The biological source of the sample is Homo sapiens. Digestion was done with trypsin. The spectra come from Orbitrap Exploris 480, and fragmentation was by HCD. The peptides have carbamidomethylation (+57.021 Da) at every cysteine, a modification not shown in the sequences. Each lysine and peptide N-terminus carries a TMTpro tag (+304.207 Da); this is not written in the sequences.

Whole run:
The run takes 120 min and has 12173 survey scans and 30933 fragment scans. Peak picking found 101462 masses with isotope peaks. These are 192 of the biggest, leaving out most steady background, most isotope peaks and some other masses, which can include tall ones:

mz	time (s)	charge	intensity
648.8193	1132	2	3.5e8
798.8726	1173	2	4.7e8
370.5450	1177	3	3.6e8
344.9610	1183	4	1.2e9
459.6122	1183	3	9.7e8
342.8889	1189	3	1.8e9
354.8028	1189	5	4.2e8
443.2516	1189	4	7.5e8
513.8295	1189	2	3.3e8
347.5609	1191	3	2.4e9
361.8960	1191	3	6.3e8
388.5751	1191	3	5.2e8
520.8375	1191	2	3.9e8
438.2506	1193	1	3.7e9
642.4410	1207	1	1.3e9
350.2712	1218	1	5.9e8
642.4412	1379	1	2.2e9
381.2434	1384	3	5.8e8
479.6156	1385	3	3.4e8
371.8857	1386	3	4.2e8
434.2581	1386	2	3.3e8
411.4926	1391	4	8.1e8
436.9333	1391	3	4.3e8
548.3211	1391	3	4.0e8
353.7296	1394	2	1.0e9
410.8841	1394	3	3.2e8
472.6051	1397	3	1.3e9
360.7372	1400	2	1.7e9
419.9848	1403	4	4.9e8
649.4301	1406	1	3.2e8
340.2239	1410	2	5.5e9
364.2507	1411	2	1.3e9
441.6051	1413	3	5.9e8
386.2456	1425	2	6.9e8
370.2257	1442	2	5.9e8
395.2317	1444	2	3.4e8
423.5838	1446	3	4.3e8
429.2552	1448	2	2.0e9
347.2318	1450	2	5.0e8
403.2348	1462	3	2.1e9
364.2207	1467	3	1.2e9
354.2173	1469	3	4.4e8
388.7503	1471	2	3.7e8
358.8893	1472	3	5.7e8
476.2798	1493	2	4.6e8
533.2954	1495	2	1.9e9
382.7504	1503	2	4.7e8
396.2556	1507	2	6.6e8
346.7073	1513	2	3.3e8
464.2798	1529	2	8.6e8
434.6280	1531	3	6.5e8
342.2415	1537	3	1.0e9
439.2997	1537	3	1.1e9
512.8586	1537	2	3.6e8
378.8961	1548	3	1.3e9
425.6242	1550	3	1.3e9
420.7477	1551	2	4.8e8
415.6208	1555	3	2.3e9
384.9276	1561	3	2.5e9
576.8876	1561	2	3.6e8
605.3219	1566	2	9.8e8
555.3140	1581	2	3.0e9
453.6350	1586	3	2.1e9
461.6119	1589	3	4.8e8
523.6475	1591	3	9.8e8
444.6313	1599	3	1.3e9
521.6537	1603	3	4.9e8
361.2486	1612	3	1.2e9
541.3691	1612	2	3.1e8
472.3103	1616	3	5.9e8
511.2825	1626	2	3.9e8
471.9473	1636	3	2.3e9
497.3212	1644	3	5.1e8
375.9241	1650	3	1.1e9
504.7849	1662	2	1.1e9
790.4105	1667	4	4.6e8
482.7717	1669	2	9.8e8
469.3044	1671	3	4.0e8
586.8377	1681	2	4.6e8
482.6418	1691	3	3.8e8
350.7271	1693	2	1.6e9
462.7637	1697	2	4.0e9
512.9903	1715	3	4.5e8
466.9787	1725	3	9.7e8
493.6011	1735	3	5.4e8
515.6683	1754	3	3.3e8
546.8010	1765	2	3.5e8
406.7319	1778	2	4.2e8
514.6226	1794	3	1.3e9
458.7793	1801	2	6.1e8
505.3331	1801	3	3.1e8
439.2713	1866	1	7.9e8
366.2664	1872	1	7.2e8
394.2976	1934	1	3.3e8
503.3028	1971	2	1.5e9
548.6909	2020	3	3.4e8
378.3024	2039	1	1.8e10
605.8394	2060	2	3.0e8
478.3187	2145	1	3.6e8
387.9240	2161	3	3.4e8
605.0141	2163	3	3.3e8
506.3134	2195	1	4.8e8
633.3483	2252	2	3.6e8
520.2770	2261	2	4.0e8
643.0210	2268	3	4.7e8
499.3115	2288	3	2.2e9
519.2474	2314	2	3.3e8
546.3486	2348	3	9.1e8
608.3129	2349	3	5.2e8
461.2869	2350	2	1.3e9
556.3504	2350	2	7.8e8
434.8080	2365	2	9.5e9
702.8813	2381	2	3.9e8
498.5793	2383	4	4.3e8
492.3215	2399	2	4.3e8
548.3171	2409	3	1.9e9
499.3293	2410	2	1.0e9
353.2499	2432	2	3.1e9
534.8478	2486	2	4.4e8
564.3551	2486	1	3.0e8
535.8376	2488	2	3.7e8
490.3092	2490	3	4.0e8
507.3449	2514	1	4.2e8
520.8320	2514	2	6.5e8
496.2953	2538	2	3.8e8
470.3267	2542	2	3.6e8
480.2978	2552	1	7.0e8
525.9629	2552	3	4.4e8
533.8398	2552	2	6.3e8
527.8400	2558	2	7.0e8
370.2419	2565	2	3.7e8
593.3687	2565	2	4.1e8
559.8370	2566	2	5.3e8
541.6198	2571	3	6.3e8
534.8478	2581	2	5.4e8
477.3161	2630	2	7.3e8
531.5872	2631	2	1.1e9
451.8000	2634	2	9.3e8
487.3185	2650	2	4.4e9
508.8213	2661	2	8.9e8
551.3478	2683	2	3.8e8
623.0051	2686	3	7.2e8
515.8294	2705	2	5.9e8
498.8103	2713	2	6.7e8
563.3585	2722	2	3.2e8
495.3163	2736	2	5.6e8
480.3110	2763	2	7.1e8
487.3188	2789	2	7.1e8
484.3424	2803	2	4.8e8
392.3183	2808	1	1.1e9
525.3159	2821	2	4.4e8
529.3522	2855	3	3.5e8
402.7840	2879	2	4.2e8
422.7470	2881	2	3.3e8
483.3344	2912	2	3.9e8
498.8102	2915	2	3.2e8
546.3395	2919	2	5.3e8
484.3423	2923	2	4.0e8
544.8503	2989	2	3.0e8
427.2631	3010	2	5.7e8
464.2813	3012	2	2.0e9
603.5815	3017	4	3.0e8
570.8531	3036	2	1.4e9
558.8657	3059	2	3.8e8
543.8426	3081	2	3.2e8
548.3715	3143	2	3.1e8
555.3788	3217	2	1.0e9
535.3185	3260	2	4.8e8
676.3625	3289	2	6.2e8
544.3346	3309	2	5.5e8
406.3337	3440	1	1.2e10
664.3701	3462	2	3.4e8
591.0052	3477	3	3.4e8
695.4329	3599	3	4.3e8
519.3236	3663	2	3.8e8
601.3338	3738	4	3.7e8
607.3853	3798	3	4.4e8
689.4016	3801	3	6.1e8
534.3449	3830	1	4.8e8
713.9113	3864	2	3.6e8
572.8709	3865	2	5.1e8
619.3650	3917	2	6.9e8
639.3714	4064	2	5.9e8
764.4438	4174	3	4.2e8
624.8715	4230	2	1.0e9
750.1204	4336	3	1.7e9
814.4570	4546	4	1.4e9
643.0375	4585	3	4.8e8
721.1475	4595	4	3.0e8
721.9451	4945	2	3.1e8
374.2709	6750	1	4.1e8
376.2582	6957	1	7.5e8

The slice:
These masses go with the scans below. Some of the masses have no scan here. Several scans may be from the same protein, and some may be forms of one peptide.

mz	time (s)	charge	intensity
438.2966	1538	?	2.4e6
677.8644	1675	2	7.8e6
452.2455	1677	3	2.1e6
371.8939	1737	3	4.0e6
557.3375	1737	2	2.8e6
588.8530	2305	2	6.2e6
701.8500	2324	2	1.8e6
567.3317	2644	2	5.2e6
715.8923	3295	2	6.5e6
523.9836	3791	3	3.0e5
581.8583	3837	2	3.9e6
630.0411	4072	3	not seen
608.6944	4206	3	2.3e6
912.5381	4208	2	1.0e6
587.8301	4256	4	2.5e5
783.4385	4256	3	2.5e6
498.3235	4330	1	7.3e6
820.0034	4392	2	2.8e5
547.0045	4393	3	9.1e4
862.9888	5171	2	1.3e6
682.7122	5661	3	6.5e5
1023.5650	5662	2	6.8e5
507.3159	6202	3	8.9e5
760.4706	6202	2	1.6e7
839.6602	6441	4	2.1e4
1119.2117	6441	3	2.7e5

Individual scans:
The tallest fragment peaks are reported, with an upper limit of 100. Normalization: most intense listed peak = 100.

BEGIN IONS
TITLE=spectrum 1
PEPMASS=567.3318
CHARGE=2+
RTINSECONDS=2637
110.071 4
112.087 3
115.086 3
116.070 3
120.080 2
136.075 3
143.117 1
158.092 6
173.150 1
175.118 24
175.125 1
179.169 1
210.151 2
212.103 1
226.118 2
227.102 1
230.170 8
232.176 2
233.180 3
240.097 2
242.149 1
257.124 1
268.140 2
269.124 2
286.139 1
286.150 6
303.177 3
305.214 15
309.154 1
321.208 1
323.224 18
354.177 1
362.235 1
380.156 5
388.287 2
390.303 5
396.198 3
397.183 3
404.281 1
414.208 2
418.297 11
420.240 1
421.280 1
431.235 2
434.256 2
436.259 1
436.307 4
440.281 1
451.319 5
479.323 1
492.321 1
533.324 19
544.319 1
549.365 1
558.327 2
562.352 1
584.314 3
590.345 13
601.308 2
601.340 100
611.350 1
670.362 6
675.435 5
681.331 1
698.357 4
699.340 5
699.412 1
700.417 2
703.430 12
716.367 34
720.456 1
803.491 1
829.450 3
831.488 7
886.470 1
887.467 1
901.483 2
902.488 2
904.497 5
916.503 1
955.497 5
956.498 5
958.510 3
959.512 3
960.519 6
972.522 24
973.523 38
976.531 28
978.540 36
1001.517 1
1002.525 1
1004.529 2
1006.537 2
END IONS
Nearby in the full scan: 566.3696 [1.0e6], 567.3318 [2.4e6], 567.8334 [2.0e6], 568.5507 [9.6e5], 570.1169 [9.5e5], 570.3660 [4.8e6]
Best hit: LDGLQQR - confident, 99%
From: Protein Niban 2 (NIBAN2, Q96TA1)
Interpreted peaks:
* 175.12 = y1 +R
* 303.18 = y2 +Q
* 431.24 = y3 +Q
* 544.32 = y4 +L
* 601.34 = y5 +G
* 716.37 = y6 +D
* 418.30 = b1 +L
* 533.32 = b2 +D
* 590.35 = b3 +G
* 703.43 = b4 +L
* 831.49 = b5 +Q
* 158.09 = y1-NH3
* 286.15 = y2-NH3
* 414.21 = y3-NH3
* 584.31 = y5-NH3
* 698.36 = y6-H2O
* 699.34 = y6-NH3
* 390.30 = a1
* 562.35 = a3
* 675.44 = a4
* 803.49 = a5
* 558.33 = precursor-H2O²⁺
* 242.15 = int LQ
* 257.12 = int QQ
* 286.14 = int DGL
* 112.09 = imm(R-NH3)
* 305.21 = intact tag

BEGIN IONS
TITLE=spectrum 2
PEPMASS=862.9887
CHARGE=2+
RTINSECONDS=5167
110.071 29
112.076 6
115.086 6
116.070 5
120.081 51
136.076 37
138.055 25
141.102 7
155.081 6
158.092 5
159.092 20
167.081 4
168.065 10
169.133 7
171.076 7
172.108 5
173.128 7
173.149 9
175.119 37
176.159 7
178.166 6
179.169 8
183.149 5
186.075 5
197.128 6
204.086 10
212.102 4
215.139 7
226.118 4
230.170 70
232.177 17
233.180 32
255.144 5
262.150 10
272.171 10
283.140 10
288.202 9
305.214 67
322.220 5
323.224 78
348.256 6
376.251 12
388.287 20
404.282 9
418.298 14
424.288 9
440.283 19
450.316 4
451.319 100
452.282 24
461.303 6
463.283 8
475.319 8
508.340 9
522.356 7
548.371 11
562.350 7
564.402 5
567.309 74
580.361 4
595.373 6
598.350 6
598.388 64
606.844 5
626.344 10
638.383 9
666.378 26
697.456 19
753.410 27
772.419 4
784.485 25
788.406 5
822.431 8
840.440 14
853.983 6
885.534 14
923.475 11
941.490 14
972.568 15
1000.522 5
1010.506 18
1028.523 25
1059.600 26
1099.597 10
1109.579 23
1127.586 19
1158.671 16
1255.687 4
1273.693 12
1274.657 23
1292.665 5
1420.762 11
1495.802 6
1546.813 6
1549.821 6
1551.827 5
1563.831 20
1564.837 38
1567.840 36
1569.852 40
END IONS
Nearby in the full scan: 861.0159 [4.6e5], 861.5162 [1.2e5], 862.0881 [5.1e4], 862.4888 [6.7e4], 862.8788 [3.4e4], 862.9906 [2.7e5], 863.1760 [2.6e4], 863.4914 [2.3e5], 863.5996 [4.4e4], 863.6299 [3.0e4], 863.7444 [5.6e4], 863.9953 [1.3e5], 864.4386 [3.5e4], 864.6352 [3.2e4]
Best hit: FDVSSTSVFK - confident, 99%
From: Protein Niban 2 (NIBAN2, Q96TA1)
Interpreted peaks:
* 451.32 = y1 +K
* 598.39 = y2 +F
* 697.46 = y3 +V
* 784.49 = y4 +S
* 885.53 = y5 +T
* 972.57 = y6 +S
* 1059.60 = y7 +S
* 1158.67 = y8 +V
* 1273.69 = y9 +D
* 452.28 = b1 +F
* 567.31 = b2 +D
* 666.38 = b3 +V
* 753.41 = b4 +S
* 840.44 = b5 +S
* 941.49 = b6 +T
* 1028.52 = b7 +S
* 1127.59 = b8 +V
* 1274.66 = b9 +F
* 1255.69 = y9-H2O
* 822.43 = b5-H2O
* 923.48 = b6-H2O
* 1010.51 = b7-H2O
* 1109.58 = b8-H2O
* 424.29 = a1
* 638.38 = a3
* 1000.52 = a7
* 1099.60 = a8
* 853.98 = precursor-H2O²⁺
* 120.08 = imm(F)
* 305.21 = intact tag

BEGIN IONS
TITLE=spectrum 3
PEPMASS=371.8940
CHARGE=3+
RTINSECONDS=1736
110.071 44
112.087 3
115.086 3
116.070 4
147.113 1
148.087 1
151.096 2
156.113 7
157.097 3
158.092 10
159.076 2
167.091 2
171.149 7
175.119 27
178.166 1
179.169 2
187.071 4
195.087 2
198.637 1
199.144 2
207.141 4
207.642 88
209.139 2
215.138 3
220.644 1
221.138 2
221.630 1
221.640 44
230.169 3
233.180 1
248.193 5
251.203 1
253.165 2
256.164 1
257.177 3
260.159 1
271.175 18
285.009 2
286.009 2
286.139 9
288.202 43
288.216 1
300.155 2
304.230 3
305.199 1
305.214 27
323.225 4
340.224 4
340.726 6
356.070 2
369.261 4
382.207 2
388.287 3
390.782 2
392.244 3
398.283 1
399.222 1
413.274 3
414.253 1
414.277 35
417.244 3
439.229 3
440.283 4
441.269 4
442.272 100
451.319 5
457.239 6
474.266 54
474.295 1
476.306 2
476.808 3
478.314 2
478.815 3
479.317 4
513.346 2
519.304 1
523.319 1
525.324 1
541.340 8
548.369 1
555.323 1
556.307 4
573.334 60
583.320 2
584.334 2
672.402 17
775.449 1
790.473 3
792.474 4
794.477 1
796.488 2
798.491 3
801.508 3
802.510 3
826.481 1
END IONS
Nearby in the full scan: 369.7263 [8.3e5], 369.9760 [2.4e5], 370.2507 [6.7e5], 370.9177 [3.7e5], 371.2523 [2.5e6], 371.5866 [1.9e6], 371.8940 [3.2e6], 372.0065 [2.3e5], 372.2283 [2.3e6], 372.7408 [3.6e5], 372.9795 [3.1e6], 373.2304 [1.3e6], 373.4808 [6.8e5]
Best hit: HVVGEIR - confident, 99%
From: Galactokinase (GALK1, P51570)
Interpreted peaks:
* 175.12 = y1 +R
* 288.20 = y2 +I
* 417.24 = y3 +E
* 474.27 = y4 +G
* 573.33 = y5 +V
* 672.40 = y6 +V
* 442.27 = b1 +H
* 221.64 = b1²⁺
* 541.34 = b2 +V
* 271.18 = b2²⁺
* 158.09 = y1-NH3
* 457.24 = y4-NH3
* 555.32 = y5-H2O
* 556.31 = y5-NH3
* 414.28 = a1
* 513.35 = a2
* 157.10 = int VG
* 159.08 = int GE-CO
* 171.15 = int VV-CO
* 187.07 = int GE
* 199.14 = int VV
* 256.16 = int VVG
* 286.14 = int VGE
* 300.16 = int GEI
* 399.22 = int VGEI
* 110.07 = imm(H)
* 112.09 = imm(R-NH3)
* 305.21 = intact tag

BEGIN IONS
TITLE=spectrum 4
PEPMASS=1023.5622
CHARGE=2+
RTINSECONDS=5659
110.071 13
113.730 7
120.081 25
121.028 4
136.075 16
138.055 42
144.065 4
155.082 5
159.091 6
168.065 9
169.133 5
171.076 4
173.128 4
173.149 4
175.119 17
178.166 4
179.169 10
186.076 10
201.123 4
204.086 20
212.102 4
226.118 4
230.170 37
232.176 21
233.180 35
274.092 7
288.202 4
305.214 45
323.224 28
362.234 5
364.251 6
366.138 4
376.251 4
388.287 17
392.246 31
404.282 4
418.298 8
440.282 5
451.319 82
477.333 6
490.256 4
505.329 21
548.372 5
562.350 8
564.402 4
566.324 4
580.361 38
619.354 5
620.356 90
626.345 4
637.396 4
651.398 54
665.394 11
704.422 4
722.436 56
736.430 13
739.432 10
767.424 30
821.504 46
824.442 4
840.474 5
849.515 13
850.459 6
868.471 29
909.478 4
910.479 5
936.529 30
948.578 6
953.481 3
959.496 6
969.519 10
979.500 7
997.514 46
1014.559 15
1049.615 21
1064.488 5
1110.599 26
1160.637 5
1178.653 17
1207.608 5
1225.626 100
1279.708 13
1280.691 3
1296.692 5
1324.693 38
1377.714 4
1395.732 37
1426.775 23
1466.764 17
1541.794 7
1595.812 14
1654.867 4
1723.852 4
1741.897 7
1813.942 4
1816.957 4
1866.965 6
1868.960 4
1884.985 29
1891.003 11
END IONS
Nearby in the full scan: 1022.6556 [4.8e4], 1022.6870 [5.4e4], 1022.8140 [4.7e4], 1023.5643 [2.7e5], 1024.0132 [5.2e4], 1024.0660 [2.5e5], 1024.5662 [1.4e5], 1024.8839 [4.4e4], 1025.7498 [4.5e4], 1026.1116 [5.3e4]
Best hit: SLDFTELDVAAEK - confident, 99%
From: Angiotensinogen (AGT, P01019)
Interpreted peaks:
* 451.32 = y1 +K
* 580.36 = y2 +E
* 651.40 = y3 +A
* 722.44 = y4 +A
* 821.50 = y5 +V
* 936.53 = y6 +D
* 1049.62 = y7 +L
* 1178.65 = y8 +E
* 1279.71 = y9 +T
* 1426.78 = y10 +F
* 1541.79 = y11 +D
* 392.25 = b1 +S
* 505.33 = b2 +L
* 620.36 = b3 +D
* 767.42 = b4 +F
* 868.47 = b5 +T
* 997.51 = b6 +E
* 1110.60 = b7 +L
* 1225.63 = b8 +D
* 1324.69 = b9 +V
* 1395.73 = b10 +A
* 1466.76 = b11 +A
* 1595.81 = b12 +E
* 562.35 = y2-H2O
* 704.42 = y4-H2O
* 1160.64 = y8-H2O
* 850.46 = b5-H2O
* 979.50 = b6-H2O
* 1207.61 = b8-H2O
* 1377.71 = b10-H2O
* 364.25 = a1
* 477.33 = a2
* 739.43 = a4
* 840.47 = a5
* 969.52 = a6
* 1296.69 = a9
* 1014.56 = precursor-H2O²⁺
* 120.08 = imm(F)
* 305.21 = intact tag

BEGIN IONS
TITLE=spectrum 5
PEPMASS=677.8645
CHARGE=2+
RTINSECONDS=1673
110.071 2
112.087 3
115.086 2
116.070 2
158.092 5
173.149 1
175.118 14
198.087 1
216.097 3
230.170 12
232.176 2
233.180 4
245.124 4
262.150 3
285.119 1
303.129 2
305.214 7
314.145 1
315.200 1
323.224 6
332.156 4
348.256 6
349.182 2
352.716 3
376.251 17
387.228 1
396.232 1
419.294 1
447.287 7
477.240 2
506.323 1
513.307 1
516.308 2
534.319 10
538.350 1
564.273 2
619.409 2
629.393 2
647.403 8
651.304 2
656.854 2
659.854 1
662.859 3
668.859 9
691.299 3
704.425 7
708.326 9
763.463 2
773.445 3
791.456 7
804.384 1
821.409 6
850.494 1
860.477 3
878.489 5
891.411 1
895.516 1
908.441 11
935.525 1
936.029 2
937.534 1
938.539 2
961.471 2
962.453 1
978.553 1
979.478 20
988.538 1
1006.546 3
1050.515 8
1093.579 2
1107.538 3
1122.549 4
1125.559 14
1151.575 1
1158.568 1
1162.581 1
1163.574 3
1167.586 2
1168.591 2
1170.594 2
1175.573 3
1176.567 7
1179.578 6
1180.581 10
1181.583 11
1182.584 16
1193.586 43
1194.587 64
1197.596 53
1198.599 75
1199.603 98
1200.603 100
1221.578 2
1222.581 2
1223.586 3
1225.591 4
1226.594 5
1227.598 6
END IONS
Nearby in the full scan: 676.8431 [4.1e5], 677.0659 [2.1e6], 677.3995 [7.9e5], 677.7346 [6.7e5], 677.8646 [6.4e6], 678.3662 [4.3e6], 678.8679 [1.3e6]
Best hit: AASLGSSQSSR - confident, 99%
From: Isoform 5 of Calpastatin (CAST, P20810-5)
Interpreted peaks:
* 175.12 = y1 +R
* 262.15 = y2 +S
* 349.18 = y3 +S
* 477.24 = y4 +Q
* 564.27 = y5 +S
* 651.30 = y6 +S
* 708.33 = y7 +G
* 821.41 = y8 +L
* 908.44 = y9 +S
* 979.48 = y10 +A
* 376.25 = b1 +A
* 447.29 = b2 +A
* 534.32 = b3 +S
* 647.40 = b4 +L
* 704.43 = b5 +G
* 791.46 = b6 +S
* 878.49 = b7 +S
* 1006.55 = b8 +Q
* 1093.58 = b9 +S
* 158.09 = y1-NH3
* 245.12 = y2-NH3
* 332.16 = y3-NH3
* 691.30 = y7-NH3
* 804.38 = y8-NH3
* 891.41 = y9-NH3
* 961.47 = y10-H2O
* 962.45 = y10-NH3
* 516.31 = b3-H2O
* 629.39 = b4-H2O
* 773.45 = b6-H2O
* 860.48 = b7-H2O
* 988.54 = b8-H2O
* 1163.57 = b10-NH3
* 348.26 = a1
* 419.29 = a2
* 506.32 = a3
* 619.41 = a4
* 763.46 = a6
* 850.49 = a7
* 978.55 = a8
* 668.86 = precursor-H2O²⁺
* 285.12 = int SSQ-H2O
* 303.13 = int SSQ
* 112.09 = imm(R-NH3)
* 305.21 = intact tag

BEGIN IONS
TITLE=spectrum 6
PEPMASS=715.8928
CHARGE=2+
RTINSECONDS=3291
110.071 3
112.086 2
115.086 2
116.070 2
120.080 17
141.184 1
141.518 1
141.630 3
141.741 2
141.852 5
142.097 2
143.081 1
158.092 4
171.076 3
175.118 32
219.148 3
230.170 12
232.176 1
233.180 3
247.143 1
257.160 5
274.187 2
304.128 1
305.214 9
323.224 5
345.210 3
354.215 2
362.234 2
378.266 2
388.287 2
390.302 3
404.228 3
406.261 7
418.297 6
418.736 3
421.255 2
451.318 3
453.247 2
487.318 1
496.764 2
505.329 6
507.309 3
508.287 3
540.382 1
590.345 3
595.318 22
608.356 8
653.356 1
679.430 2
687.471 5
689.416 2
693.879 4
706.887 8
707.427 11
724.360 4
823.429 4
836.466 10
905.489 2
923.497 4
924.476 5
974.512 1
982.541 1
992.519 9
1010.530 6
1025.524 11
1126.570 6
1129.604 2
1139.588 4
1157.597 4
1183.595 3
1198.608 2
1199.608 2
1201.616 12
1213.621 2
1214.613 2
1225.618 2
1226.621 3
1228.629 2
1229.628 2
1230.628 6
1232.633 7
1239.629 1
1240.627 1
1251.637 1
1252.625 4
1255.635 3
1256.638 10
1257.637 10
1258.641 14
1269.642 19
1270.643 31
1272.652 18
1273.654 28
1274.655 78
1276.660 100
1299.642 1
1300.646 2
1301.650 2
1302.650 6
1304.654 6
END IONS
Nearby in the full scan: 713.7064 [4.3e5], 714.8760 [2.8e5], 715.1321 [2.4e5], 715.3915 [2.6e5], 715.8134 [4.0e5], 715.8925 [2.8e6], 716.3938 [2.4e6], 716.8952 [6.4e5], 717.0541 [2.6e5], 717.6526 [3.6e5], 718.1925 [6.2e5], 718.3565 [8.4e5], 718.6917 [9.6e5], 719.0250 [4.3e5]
Best hit: TTTVESSFVR - confident, 99%
From: Smoothelin (SMTN, P53814)
Interpreted peaks:
* 175.12 = y1 +R
* 274.19 = y2 +V
* 421.26 = y3 +F
* 508.29 = y4 +S
* 595.32 = y5 +S
* 724.36 = y6 +E
* 823.43 = y7 +V
* 924.48 = y8 +T
* 1025.52 = y9 +T
* 406.26 = b1 +T
* 507.31 = b2 +T
* 608.36 = b3 +T
* 707.43 = b4 +V
* 836.47 = b5 +E
* 923.50 = b6 +S
* 1010.53 = b7 +S
* 1157.60 = b8 +F
* 158.09 = y1-NH3
* 257.16 = y2-NH3
* 404.23 = y3-NH3
* 590.35 = b3-H2O
* 689.42 = b4-H2O
* 905.49 = b6-H2O
* 992.52 = b7-H2O
* 1139.59 = b8-H2O
* 378.27 = a1
* 679.43 = a4
* 982.54 = a7
* 1129.60 = a8
* 706.89 = precursor-H2O²⁺
* 112.09 = imm(R-NH3)
* 120.08 = imm(F)
* 305.21 = intact tag

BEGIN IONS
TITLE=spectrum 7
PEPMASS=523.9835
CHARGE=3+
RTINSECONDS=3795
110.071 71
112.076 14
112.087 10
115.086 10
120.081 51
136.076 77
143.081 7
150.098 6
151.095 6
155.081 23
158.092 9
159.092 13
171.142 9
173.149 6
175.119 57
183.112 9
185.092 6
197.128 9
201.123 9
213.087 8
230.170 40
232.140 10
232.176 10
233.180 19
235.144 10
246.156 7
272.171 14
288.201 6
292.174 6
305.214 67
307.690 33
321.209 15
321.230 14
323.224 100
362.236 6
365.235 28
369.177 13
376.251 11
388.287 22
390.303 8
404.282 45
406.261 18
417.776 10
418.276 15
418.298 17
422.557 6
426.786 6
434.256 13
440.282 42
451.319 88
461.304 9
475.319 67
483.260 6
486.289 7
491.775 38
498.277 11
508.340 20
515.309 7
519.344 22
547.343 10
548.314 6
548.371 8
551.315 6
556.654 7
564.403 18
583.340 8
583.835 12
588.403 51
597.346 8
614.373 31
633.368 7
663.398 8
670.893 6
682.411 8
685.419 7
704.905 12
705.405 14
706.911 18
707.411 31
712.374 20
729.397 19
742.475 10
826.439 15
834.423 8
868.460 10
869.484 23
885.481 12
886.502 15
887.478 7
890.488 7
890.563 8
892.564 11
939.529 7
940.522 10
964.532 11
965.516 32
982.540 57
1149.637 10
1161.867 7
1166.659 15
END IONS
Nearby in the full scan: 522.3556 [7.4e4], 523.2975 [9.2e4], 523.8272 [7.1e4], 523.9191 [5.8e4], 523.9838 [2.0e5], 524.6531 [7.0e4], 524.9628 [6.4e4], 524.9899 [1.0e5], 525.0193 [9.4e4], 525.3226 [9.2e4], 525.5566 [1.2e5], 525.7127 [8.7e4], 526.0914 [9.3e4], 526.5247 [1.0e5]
Best hit: VALPGVDVSRPR - confident, 99%
From: Polycystin-1 (PKD1, P98161)
Interpreted peaks:
* 175.12 = y1 +R
* 272.17 = y2 +P
* 515.31 = y4 +SR
* 614.37 = y5 +V
* 307.69 = y5²⁺
* 729.40 = y6 +D
* 885.48 = y8 +GV
* 982.54 = y9 +P
* 491.78 = y9²⁺
* 548.31 = y10²⁺ +L
* 1166.66 = y11 +A
* 583.84 = y11²⁺
* 404.28 = b1 +V
* 475.32 = b2 +A
* 588.40 = b3 +L
* 742.48 = b5 +PG
* 158.09 = y1-NH3
* 498.28 = y4-NH3
* 597.35 = y5-NH3
* 712.37 = y6-NH3
* 868.46 = y8-NH3
* 964.53 = y9-H2O
* 965.52 = y9-NH3
* 483.26 = y9-NH3²⁺
* 1149.64 = y11-NH3
* 369.18 = int PGVD
* 112.09 = imm(R-NH3)
* 305.21 = intact tag

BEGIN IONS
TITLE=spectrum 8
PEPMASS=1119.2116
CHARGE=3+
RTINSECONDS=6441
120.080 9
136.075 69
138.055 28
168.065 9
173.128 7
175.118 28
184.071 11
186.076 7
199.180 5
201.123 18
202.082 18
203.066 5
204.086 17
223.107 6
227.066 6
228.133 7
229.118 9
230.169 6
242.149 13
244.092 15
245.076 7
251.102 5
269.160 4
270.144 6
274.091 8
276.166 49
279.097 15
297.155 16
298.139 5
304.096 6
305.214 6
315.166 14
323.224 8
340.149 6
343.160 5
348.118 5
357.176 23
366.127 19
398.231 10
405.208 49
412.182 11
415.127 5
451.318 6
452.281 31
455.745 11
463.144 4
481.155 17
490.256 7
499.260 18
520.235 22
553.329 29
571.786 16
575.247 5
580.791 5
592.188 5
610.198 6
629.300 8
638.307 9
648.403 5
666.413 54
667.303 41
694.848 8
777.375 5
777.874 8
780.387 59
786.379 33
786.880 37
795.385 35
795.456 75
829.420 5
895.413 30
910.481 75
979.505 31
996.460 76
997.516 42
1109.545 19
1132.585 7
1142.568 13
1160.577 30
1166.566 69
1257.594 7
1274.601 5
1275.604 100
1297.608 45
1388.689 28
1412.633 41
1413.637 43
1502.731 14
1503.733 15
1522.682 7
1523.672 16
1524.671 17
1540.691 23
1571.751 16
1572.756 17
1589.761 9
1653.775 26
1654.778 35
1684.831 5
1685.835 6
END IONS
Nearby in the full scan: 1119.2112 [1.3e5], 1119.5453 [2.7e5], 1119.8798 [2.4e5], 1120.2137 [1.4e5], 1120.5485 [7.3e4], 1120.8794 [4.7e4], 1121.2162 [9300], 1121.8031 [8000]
Best hit: FTLEDSYDLNSILQDMGITDIFDETR - confident, 99%
From: Serpin B12 (SERPINB12, Q96P63)
Interpreted peaks:
* 175.12 = y1 +R
* 276.17 = y2 +T
* 405.21 = y3 +E
* 520.24 = y4 +D
* 667.30 = y5 +F
* 780.39 = y6 +I
* 895.41 = y7 +D
* 996.46 = y8 +T
* 1109.55 = y9 +I
* 1166.57 = y10 +G
* 1297.61 = y11 +M
* 1412.63 = y12 +D
* 1540.69 = y13 +Q
* 1653.78 = y14 +L
* 452.28 = b1 +F
* 553.33 = b2 +T
* 666.41 = b3 +L
* 795.46 = b4 +E
* 910.48 = b5 +D
* 997.52 = b6 +S
* 1160.58 = b7 +Y
* 1275.60 = b8 +D
* 1388.69 = b9 +L
* 1502.73 = b10 +N
* 1589.76 = b11 +S
* 1522.68 = y13-H2O
* 1523.67 = y13-NH3
* 648.40 = b3-H2O
* 979.51 = b6-H2O
* 1142.57 = b7-H2O
* 1257.59 = b8-H2O
* 1571.75 = b11-H2O
* 1684.83 = b12-H2O
* 1132.59 = a7
* 173.13 = int SI-CO
* 184.07 = int NS-H2O
* 201.12 = int SI
* 202.08 = int NS
* 203.07 = int DS
* 223.11 = int SY-CO
* 227.07 = int ED-H2O
* 228.13 = int LN
* 229.12 = int DL
* 242.15 = int LQ
* 244.09 = int QD
* 245.08 = int ED
* 251.10 = int SY
* 279.10 = int YD
* 297.16 = int LNS-H2O
* 304.10 = int DMG
* 315.17 = int LNS
* 343.16 = int DLN
* 348.12 = int DSY-H2O
* 357.18 = int LQD
* 366.13 = int DSY
* 481.16 = int DSYD
* 120.08 = imm(F)
* 136.08 = imm(Y)
* 305.21 = intact tag
* 1413.64 = y12 isotope
* 1503.73 = b10 isotope
* 1524.67 = y13-NH3 isotope
* 1572.76 = b11-H2O isotope
* 1654.78 = y14 isotope
* 1685.84 = b12-H2O isotope

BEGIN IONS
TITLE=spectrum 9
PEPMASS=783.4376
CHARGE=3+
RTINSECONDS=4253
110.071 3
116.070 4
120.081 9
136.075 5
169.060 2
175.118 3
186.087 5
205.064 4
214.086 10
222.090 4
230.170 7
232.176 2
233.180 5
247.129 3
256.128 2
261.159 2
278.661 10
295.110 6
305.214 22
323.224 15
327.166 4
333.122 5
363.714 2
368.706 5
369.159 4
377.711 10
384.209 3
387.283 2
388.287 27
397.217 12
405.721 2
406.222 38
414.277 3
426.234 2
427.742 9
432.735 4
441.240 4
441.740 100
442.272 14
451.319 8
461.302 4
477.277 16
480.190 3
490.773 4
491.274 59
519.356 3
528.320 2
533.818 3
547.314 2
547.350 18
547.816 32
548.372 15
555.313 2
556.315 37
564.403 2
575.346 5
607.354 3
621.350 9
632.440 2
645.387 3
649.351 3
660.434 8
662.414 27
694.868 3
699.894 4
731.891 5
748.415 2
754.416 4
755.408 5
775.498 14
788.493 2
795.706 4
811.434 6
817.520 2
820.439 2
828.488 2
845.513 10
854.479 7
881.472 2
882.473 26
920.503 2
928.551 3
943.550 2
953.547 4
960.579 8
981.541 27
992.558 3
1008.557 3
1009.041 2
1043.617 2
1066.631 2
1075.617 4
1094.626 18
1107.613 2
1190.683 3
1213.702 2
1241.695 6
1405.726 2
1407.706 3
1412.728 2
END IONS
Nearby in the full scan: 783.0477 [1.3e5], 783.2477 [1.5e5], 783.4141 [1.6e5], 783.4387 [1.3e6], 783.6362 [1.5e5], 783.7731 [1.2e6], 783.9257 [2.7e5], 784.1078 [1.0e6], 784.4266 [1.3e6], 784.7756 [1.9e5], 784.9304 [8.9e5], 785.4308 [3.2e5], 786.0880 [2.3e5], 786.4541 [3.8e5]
Best hit: HNPTGAVLFM(+15.99)GQINKP - confident, 99%
From: Glia-derived nexin (SERPINE2, P07093)
Interpreted peaks:
* 116.07 = y1 +P
* 548.37 = y2 +K
* 662.41 = y3 +N
* 775.50 = y4 +I
* 960.58 = y6 +GQ
* 1107.61 = y7 +M(+15.99)
* 442.27 = b1 +H
* 556.32 = b2 +N
* 278.66 = b2²⁺
* 754.42 = b4 +PT
* 377.71 = b4²⁺
* 811.43 = b5 +G
* 406.22 = b5²⁺
* 882.47 = b6 +A
* 441.74 = b6²⁺
* 981.54 = b7 +V
* 491.27 = b7²⁺
* 1094.63 = b8 +L
* 547.82 = b8²⁺
* 1241.70 = b9 +F
* 621.35 = b9²⁺
* 694.87 = b10²⁺ +M(+15.99)
* 645.39 = y3-NH3
* 943.55 = y6-NH3
* 1043.62 = y7-CH4SO
* 1190.68 = y8-CH4SO
* 368.71 = b4-H2O²⁺
* 397.22 = b5-H2O²⁺
* 432.74 = b6-H2O²⁺
* 414.28 = a1
* 528.32 = a2
* 854.48 = a6
* 953.55 = a7
* 1066.63 = a8
* 1213.70 = a9
* 186.09 = int GQ
* 205.06 = int M(+15.99)G
* 256.13 = int PTG
* 261.16 = int LF
* 295.11 = int FM(+15.99)
* 327.17 = int PTGA
* 333.12 = int M(+15.99)GQ
* 426.23 = int PTGAV
* 480.19 = int FM(+15.99)GQ
* 519.36 = int NK-CO
* 547.35 = int NK
* 660.43 = int INK
* 788.49 = int QINK
* 110.07 = imm(H)
* 120.08 = imm(F)
* 305.21 = intact tag

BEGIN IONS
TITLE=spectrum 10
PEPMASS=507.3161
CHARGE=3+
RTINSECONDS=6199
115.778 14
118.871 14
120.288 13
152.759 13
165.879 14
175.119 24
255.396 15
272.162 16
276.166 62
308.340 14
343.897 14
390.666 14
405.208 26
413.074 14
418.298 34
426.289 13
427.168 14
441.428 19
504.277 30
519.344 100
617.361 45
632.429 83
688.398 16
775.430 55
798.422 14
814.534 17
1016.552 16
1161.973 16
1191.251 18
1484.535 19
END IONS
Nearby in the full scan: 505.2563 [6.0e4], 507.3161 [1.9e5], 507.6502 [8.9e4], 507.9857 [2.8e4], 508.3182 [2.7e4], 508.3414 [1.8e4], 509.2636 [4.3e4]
Best hit: ITLLSALVETR - confident, 99%
From: Alpha-1-antichymotrypsin (SERPINA3, P01011)
Interpreted peaks:
* 175.12 = y1 +R
* 276.17 = y2 +T
* 405.21 = y3 +E
* 504.28 = y4 +V
* 617.36 = y5 +L
* 688.40 = y6 +A
* 775.43 = y7 +S
* 418.30 = b1 +I
* 519.34 = b2 +T
* 632.43 = b3 +L
* 814.53 = b5-H2O
* 272.16 = int LSA

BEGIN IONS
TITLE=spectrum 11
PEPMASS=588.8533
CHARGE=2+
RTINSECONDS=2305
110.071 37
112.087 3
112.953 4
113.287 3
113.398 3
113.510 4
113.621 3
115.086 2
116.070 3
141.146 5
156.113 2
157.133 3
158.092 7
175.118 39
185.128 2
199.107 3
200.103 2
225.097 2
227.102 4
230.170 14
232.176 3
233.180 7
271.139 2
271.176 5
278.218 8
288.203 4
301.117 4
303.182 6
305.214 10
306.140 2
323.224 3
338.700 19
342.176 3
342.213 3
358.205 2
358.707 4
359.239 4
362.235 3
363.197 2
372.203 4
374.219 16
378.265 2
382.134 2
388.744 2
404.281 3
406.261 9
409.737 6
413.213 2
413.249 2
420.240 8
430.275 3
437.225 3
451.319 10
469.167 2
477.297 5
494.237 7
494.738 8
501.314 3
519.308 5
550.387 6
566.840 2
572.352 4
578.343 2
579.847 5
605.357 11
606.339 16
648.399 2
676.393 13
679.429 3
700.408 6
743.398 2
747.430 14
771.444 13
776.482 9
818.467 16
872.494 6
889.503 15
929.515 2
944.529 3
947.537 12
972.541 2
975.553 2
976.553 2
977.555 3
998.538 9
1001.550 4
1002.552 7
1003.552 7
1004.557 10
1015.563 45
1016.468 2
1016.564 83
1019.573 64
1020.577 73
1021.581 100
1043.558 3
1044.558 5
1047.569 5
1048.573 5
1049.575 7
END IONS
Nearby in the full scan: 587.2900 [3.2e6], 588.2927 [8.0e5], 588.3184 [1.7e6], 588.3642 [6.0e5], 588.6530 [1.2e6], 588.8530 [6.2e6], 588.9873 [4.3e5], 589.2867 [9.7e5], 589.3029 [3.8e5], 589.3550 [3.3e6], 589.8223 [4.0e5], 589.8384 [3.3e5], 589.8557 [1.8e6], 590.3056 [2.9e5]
Best hit: TAQAAAALR - confident, 99%
From: Galactokinase (GALK1, P51570)
Interpreted peaks:
* 175.12 = y1 +R
* 288.20 = y2 +L
* 359.24 = y3 +A
* 430.28 = y4 +A
* 501.31 = y5 +A
* 572.35 = y6 +A
* 700.41 = y7 +Q
* 771.44 = y8 +A
* 406.26 = b1 +T
* 477.30 = b2 +A
* 605.36 = b3 +Q
* 676.39 = b4 +A
* 747.43 = b5 +A
* 818.47 = b6 +A
* 889.50 = b7 +A
* 158.09 = y1-NH3
* 271.18 = y2-NH3
* 342.21 = y3-NH3
* 413.25 = y4-NH3
* 378.27 = a1
* 648.40 = a4
* 579.85 = precursor-H2O²⁺
* 112.09 = imm(R-NH3)
* 305.21 = intact tag

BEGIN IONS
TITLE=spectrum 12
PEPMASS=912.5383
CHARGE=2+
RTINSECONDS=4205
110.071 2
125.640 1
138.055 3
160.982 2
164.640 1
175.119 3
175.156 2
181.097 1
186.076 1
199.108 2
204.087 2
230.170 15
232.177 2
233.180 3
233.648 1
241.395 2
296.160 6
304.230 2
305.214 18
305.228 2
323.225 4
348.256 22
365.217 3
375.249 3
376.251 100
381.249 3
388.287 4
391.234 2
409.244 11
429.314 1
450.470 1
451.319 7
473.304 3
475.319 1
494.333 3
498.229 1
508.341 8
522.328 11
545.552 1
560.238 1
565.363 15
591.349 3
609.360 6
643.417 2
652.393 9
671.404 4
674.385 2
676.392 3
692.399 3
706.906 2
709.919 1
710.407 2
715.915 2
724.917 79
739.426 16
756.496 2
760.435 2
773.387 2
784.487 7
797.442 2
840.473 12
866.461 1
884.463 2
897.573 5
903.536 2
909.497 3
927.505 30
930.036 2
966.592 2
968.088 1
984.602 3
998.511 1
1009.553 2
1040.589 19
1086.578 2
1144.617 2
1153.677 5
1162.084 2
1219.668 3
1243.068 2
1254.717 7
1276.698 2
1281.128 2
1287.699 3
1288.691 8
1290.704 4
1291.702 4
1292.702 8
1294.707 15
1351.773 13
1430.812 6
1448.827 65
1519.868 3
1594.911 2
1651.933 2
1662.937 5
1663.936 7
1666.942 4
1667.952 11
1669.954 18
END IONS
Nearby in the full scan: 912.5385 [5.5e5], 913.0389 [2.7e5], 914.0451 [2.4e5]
Best hit: APPTLLSTSSGGK - confident, 99%
From: Smoothelin (SMTN, P53814)
Interpreted peaks:
* 451.32 = y1 +K
* 508.34 = y2 +G
* 565.36 = y3 +G
* 652.39 = y4 +S
* 739.43 = y5 +S
* 840.47 = y6 +T
* 927.51 = y7 +S
* 1040.59 = y8 +L
* 1153.68 = y9 +L
* 1254.72 = y10 +T
* 1351.77 = y11 +P
* 676.39 = y11²⁺
* 1448.83 = y12 +P
* 724.92 = y12²⁺
* 376.25 = b1 +A
* 473.30 = b2 +P
* 671.40 = b4 +PT
* 784.49 = b5 +L
* 897.57 = b6 +L
* 984.60 = b7 +S
* 909.50 = y7-H2O
* 1430.81 = y12-H2O
* 715.92 = y12-H2O²⁺
* 966.59 = b7-H2O
* 348.26 = a1
* 756.50 = a5
* 903.54 = precursor-H2O²⁺
* 181.10 = int PT-H2O
* 199.11 = int PT
* 296.16 = int PPT
* 409.24 = int PPTL
* 522.33 = int PPTLL
* 609.36 = int PPTLLS
* 305.21 = intact tag

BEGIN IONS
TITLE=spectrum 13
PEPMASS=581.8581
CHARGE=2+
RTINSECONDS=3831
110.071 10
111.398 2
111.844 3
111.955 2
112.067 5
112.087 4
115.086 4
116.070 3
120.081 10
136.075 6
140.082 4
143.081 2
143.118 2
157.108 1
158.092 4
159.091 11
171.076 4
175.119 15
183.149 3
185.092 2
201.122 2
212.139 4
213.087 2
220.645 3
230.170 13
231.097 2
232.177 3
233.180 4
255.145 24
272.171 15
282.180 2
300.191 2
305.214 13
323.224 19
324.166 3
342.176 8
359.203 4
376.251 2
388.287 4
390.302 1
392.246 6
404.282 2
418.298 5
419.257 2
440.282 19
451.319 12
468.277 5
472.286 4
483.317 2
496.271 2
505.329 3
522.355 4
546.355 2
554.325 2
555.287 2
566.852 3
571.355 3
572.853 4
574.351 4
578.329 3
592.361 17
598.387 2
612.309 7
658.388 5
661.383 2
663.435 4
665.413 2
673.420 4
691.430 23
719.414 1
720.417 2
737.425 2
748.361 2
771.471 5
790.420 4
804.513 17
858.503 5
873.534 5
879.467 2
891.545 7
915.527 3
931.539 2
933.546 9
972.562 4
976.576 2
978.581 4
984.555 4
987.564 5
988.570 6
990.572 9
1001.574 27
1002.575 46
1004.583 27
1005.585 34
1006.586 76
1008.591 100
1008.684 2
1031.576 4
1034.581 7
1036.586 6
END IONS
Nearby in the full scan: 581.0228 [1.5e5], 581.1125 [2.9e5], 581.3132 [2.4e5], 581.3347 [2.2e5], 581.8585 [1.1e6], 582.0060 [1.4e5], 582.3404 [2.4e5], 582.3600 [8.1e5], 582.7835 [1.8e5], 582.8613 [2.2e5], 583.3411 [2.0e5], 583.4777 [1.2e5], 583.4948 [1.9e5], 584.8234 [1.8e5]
Best hit: SLSVLSPR - confident, 99%
From: Smoothelin (SMTN, P53814)
Interpreted peaks:
* 175.12 = y1 +R
* 272.17 = y2 +P
* 359.20 = y3 +S
* 472.29 = y4 +L
* 571.36 = y5 +V
* 658.39 = y6 +S
* 771.47 = y7 +L
* 392.25 = b1 +S
* 505.33 = b2 +L
* 592.36 = b3 +S
* 691.43 = b4 +V
* 804.51 = b5 +L
* 891.55 = b6 +S
* 157.11 = y1-H2O
* 158.09 = y1-NH3
* 255.15 = y2-NH3
* 342.18 = y3-NH3
* 554.33 = y5-NH3
* 574.35 = b3-H2O
* 673.42 = b4-H2O
* 873.53 = b6-H2O
* 663.44 = a4
* 572.85 = precursor-H2O²⁺
* 282.18 = int LSV-H2O
* 300.19 = int LSV
* 112.09 = imm(R-NH3)
* 305.21 = intact tag

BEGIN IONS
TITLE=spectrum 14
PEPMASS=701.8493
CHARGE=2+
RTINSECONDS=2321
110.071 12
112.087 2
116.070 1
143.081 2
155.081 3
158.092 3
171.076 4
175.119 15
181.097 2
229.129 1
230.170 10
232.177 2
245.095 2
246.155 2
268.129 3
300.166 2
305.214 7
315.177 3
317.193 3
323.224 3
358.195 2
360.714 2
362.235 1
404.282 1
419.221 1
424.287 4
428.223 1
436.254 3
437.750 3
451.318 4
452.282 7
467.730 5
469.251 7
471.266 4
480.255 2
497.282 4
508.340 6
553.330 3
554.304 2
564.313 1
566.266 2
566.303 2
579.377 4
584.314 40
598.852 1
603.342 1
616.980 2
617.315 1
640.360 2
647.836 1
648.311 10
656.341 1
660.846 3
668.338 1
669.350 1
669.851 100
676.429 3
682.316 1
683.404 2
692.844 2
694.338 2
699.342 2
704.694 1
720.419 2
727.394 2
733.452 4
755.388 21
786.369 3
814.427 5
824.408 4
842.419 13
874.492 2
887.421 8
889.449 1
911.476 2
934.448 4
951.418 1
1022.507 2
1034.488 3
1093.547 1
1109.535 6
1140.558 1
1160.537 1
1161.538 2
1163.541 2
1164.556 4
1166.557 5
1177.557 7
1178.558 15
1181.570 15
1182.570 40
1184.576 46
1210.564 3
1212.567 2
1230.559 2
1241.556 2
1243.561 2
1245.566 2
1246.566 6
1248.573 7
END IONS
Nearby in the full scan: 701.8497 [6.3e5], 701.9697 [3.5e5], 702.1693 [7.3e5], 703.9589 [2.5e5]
Best hit: FTSDSPM(+15.99)AAR - confident, 99%
From: Smoothelin (SMTN, P53814)
Interpreted peaks:
* 175.12 = y1 +R
* 246.16 = y2 +A
* 317.19 = y3 +A
* 648.31 = y6 +SPM(+15.99)
* 951.42 = y9 +TSD
* 452.28 = b1 +F
* 553.33 = b2 +T
* 640.36 = b3 +S
* 755.39 = b4 +D
* 842.42 = b5 +S
* 158.09 = y1-NH3
* 229.13 = y2-NH3
* 300.17 = y3-NH3
* 497.28 = y5-CH4SO
* 584.31 = y6-CH4SO
* 699.34 = y7-CH4SO
* 786.37 = y8-CH4SO
* 887.42 = y9-CH4SO
* 824.41 = b5-H2O
* 1022.51 = b7-CH4SO
* 1093.55 = b8-CH4SO
* 1210.56 = b9-H2O
* 424.29 = a1
* 727.39 = a4
* 814.43 = a5
* 669.85 = precursor-CH4SO²⁺
* 692.84 = precursor-H2O²⁺
* 112.09 = imm(R-NH3)
* 305.21 = intact tag

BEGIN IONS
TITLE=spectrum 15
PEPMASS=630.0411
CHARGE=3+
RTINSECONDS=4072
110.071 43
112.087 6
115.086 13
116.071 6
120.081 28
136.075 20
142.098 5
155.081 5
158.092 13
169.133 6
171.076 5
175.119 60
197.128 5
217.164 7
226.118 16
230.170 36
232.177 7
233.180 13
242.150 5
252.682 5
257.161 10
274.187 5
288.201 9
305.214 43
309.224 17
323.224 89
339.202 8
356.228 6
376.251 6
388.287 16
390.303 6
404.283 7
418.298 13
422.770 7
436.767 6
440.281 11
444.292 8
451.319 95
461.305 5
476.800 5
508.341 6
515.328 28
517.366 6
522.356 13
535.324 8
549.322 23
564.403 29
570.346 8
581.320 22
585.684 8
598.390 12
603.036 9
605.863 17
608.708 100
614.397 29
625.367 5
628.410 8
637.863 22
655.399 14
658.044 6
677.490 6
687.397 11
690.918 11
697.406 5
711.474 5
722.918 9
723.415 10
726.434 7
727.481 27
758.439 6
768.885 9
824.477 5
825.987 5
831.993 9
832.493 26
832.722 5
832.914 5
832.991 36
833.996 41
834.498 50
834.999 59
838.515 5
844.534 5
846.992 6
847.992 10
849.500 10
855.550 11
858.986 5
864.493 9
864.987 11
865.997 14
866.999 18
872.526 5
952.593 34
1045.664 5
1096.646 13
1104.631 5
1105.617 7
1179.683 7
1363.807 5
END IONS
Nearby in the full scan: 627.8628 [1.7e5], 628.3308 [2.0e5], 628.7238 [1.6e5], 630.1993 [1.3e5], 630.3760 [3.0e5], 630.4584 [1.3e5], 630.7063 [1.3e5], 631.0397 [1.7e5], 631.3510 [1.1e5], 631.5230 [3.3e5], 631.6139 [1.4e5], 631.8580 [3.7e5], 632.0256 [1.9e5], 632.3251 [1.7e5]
Best hit: RALM(+15.99)GSPQLVAAVVR - confident, 99%
From: Junction plakoglobin (JUP, P14923)
Interpreted peaks:
* 175.12 = y1 +R
* 274.19 = y2 +V
* 444.29 = y4 +AV
* 515.33 = y5 +A
* 614.40 = y6 +V
* 727.48 = y7 +L
* 952.59 = y9 +PQ
* 476.80 = y9²⁺
* 1096.65 = y11 +GS
* 323.22 = b3²⁺ +RAL
* 849.50 = b5 +M(+15.99)G
* 581.32 = b8²⁺ +SPQ
* 637.86 = b9²⁺ +L
* 687.40 = b10²⁺ +V
* 722.92 = b11²⁺ +A
* 758.44 = b12²⁺ +A
* 158.09 = y1-NH3
* 257.16 = y2-NH3
* 356.23 = y3-NH3
* 838.52 = y8-NH3
* 1179.68 = y12-CH4SO
* 1363.81 = y14-CH4SO
* 628.41 = b3-NH3
* 872.53 = b6-CH4SO
* 608.71 = precursor-CH4SO³⁺
* 242.15 = int VAA
* 339.20 = int PQL
* 112.09 = imm(R-NH3)
* 305.21 = intact tag
* 723.42 = b11²⁺ isotope

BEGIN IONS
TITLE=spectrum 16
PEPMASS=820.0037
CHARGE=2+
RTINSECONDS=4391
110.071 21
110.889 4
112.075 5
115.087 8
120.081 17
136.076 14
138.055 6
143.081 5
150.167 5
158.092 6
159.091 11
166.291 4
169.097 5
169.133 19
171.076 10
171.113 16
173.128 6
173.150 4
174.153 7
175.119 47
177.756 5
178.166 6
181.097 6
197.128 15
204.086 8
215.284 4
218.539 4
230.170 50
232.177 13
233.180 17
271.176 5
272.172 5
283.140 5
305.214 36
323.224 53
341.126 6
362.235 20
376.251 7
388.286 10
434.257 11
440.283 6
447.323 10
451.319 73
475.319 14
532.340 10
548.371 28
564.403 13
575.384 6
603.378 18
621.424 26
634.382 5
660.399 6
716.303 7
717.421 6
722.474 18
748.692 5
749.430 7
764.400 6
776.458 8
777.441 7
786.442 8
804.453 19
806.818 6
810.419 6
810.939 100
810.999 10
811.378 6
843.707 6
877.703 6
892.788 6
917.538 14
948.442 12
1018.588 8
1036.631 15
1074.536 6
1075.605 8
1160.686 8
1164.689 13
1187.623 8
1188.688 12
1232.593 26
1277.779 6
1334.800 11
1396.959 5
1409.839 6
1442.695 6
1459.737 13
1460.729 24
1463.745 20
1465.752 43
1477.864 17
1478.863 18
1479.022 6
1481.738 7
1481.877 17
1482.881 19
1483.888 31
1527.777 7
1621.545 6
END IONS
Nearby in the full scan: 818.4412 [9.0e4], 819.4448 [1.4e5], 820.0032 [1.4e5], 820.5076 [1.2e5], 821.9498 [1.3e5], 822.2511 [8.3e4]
Best hit: GIGAGGSITGLK - confident, 99%
From: DNA damage-binding protein 2 (DDB2, Q92466)
Interpreted peaks:
* 451.32 = y1 +K
* 564.40 = y2 +L
* 621.42 = y3 +G
* 722.47 = y4 +T
* 1036.63 = y8
* 1164.69 = y10 +GA
* 1277.78 = y11 +I
* 362.24 = b1 +G
* 475.32 = b2 +I
* 532.34 = b3 +G
* 603.38 = b4 +A
* 660.40 = b5 +G
* 717.42 = b6 +G
* 804.45 = b7 +S
* 917.54 = b8 +I
* 1018.59 = b9 +T
* 1075.61 = b10 +G
* 1188.69 = b11 +L
* 786.44 = b7-H2O
* 447.32 = a2
* 575.38 = a4
* 776.46 = a7
* 811.00 = precursor-H2O²⁺
* 305.21 = intact tag

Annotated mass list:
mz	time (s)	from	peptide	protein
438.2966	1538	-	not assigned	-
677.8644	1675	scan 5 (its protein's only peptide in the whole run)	AASLGSSQSSR	CAST (rests on one peptide)
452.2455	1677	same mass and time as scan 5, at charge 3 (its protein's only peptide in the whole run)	AASLGSSQSSR	CAST (rests on one peptide)
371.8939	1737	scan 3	HVVGEIR	GALK1
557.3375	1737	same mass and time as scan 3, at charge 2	HVVGEIR	GALK1
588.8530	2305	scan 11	TAQAAAALR	GALK1
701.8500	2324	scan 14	FTSDSPM(+15.99)AAR	SMTN
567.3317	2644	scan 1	LDGLQQR	NIBAN2
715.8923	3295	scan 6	TTTVESSFVR	SMTN
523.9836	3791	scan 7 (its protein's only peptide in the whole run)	VALPGVDVSRPR	PKD1 (rests on one peptide)
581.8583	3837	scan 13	SLSVLSPR	SMTN
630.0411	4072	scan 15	RALM(+15.99)GSPQLVAAVVR	JUP
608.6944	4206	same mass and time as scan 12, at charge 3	APPTLLSTSSGGK	SMTN
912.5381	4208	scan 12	APPTLLSTSSGGK	SMTN
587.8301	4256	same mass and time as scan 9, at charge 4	HNPTGAVLFM(+15.99)GQINKP	SERPINE2
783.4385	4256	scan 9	HNPTGAVLFM(+15.99)GQINKP	SERPINE2
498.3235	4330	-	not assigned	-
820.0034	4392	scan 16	GIGAGGSITGLK	DDB2
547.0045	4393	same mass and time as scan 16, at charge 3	GIGAGGSITGLK	DDB2
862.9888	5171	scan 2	FDVSSTSVFK	NIBAN2
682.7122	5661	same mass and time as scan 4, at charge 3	SLDFTELDVAAEK	AGT
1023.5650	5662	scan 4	SLDFTELDVAAEK	AGT
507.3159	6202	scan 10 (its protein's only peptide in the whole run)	ITLLSALVETR	SERPINA3 (rests on one peptide)
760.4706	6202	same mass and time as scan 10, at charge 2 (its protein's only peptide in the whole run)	ITLLSALVETR	SERPINA3 (rests on one peptide)
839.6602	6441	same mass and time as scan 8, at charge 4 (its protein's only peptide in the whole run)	FTLEDSYDLNSILQDMGITDIFDETR	SERPINB12 (rests on one peptide)
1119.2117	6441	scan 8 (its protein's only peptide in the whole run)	FTLEDSYDLNSILQDMGITDIFDETR	SERPINB12 (rests on one peptide)

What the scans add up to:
- Scans 1 and 2: 2 peptides of Protein Niban 2 (NIBAN2, Q96TA1). These scans cover residues 414-430 of its 746 residues.
- Scans 3 and 11: 2 peptides of Galactokinase (GALK1, P51570). These scans cover residues 280-286 and 288-296 of its 392 residues.
- Scans 6, 12, 13 and 14: 4 peptides of Smoothelin (SMTN, P53814). These scans cover residues 299-306, 337-346, 494-506 and 684-693 of its 917 residues.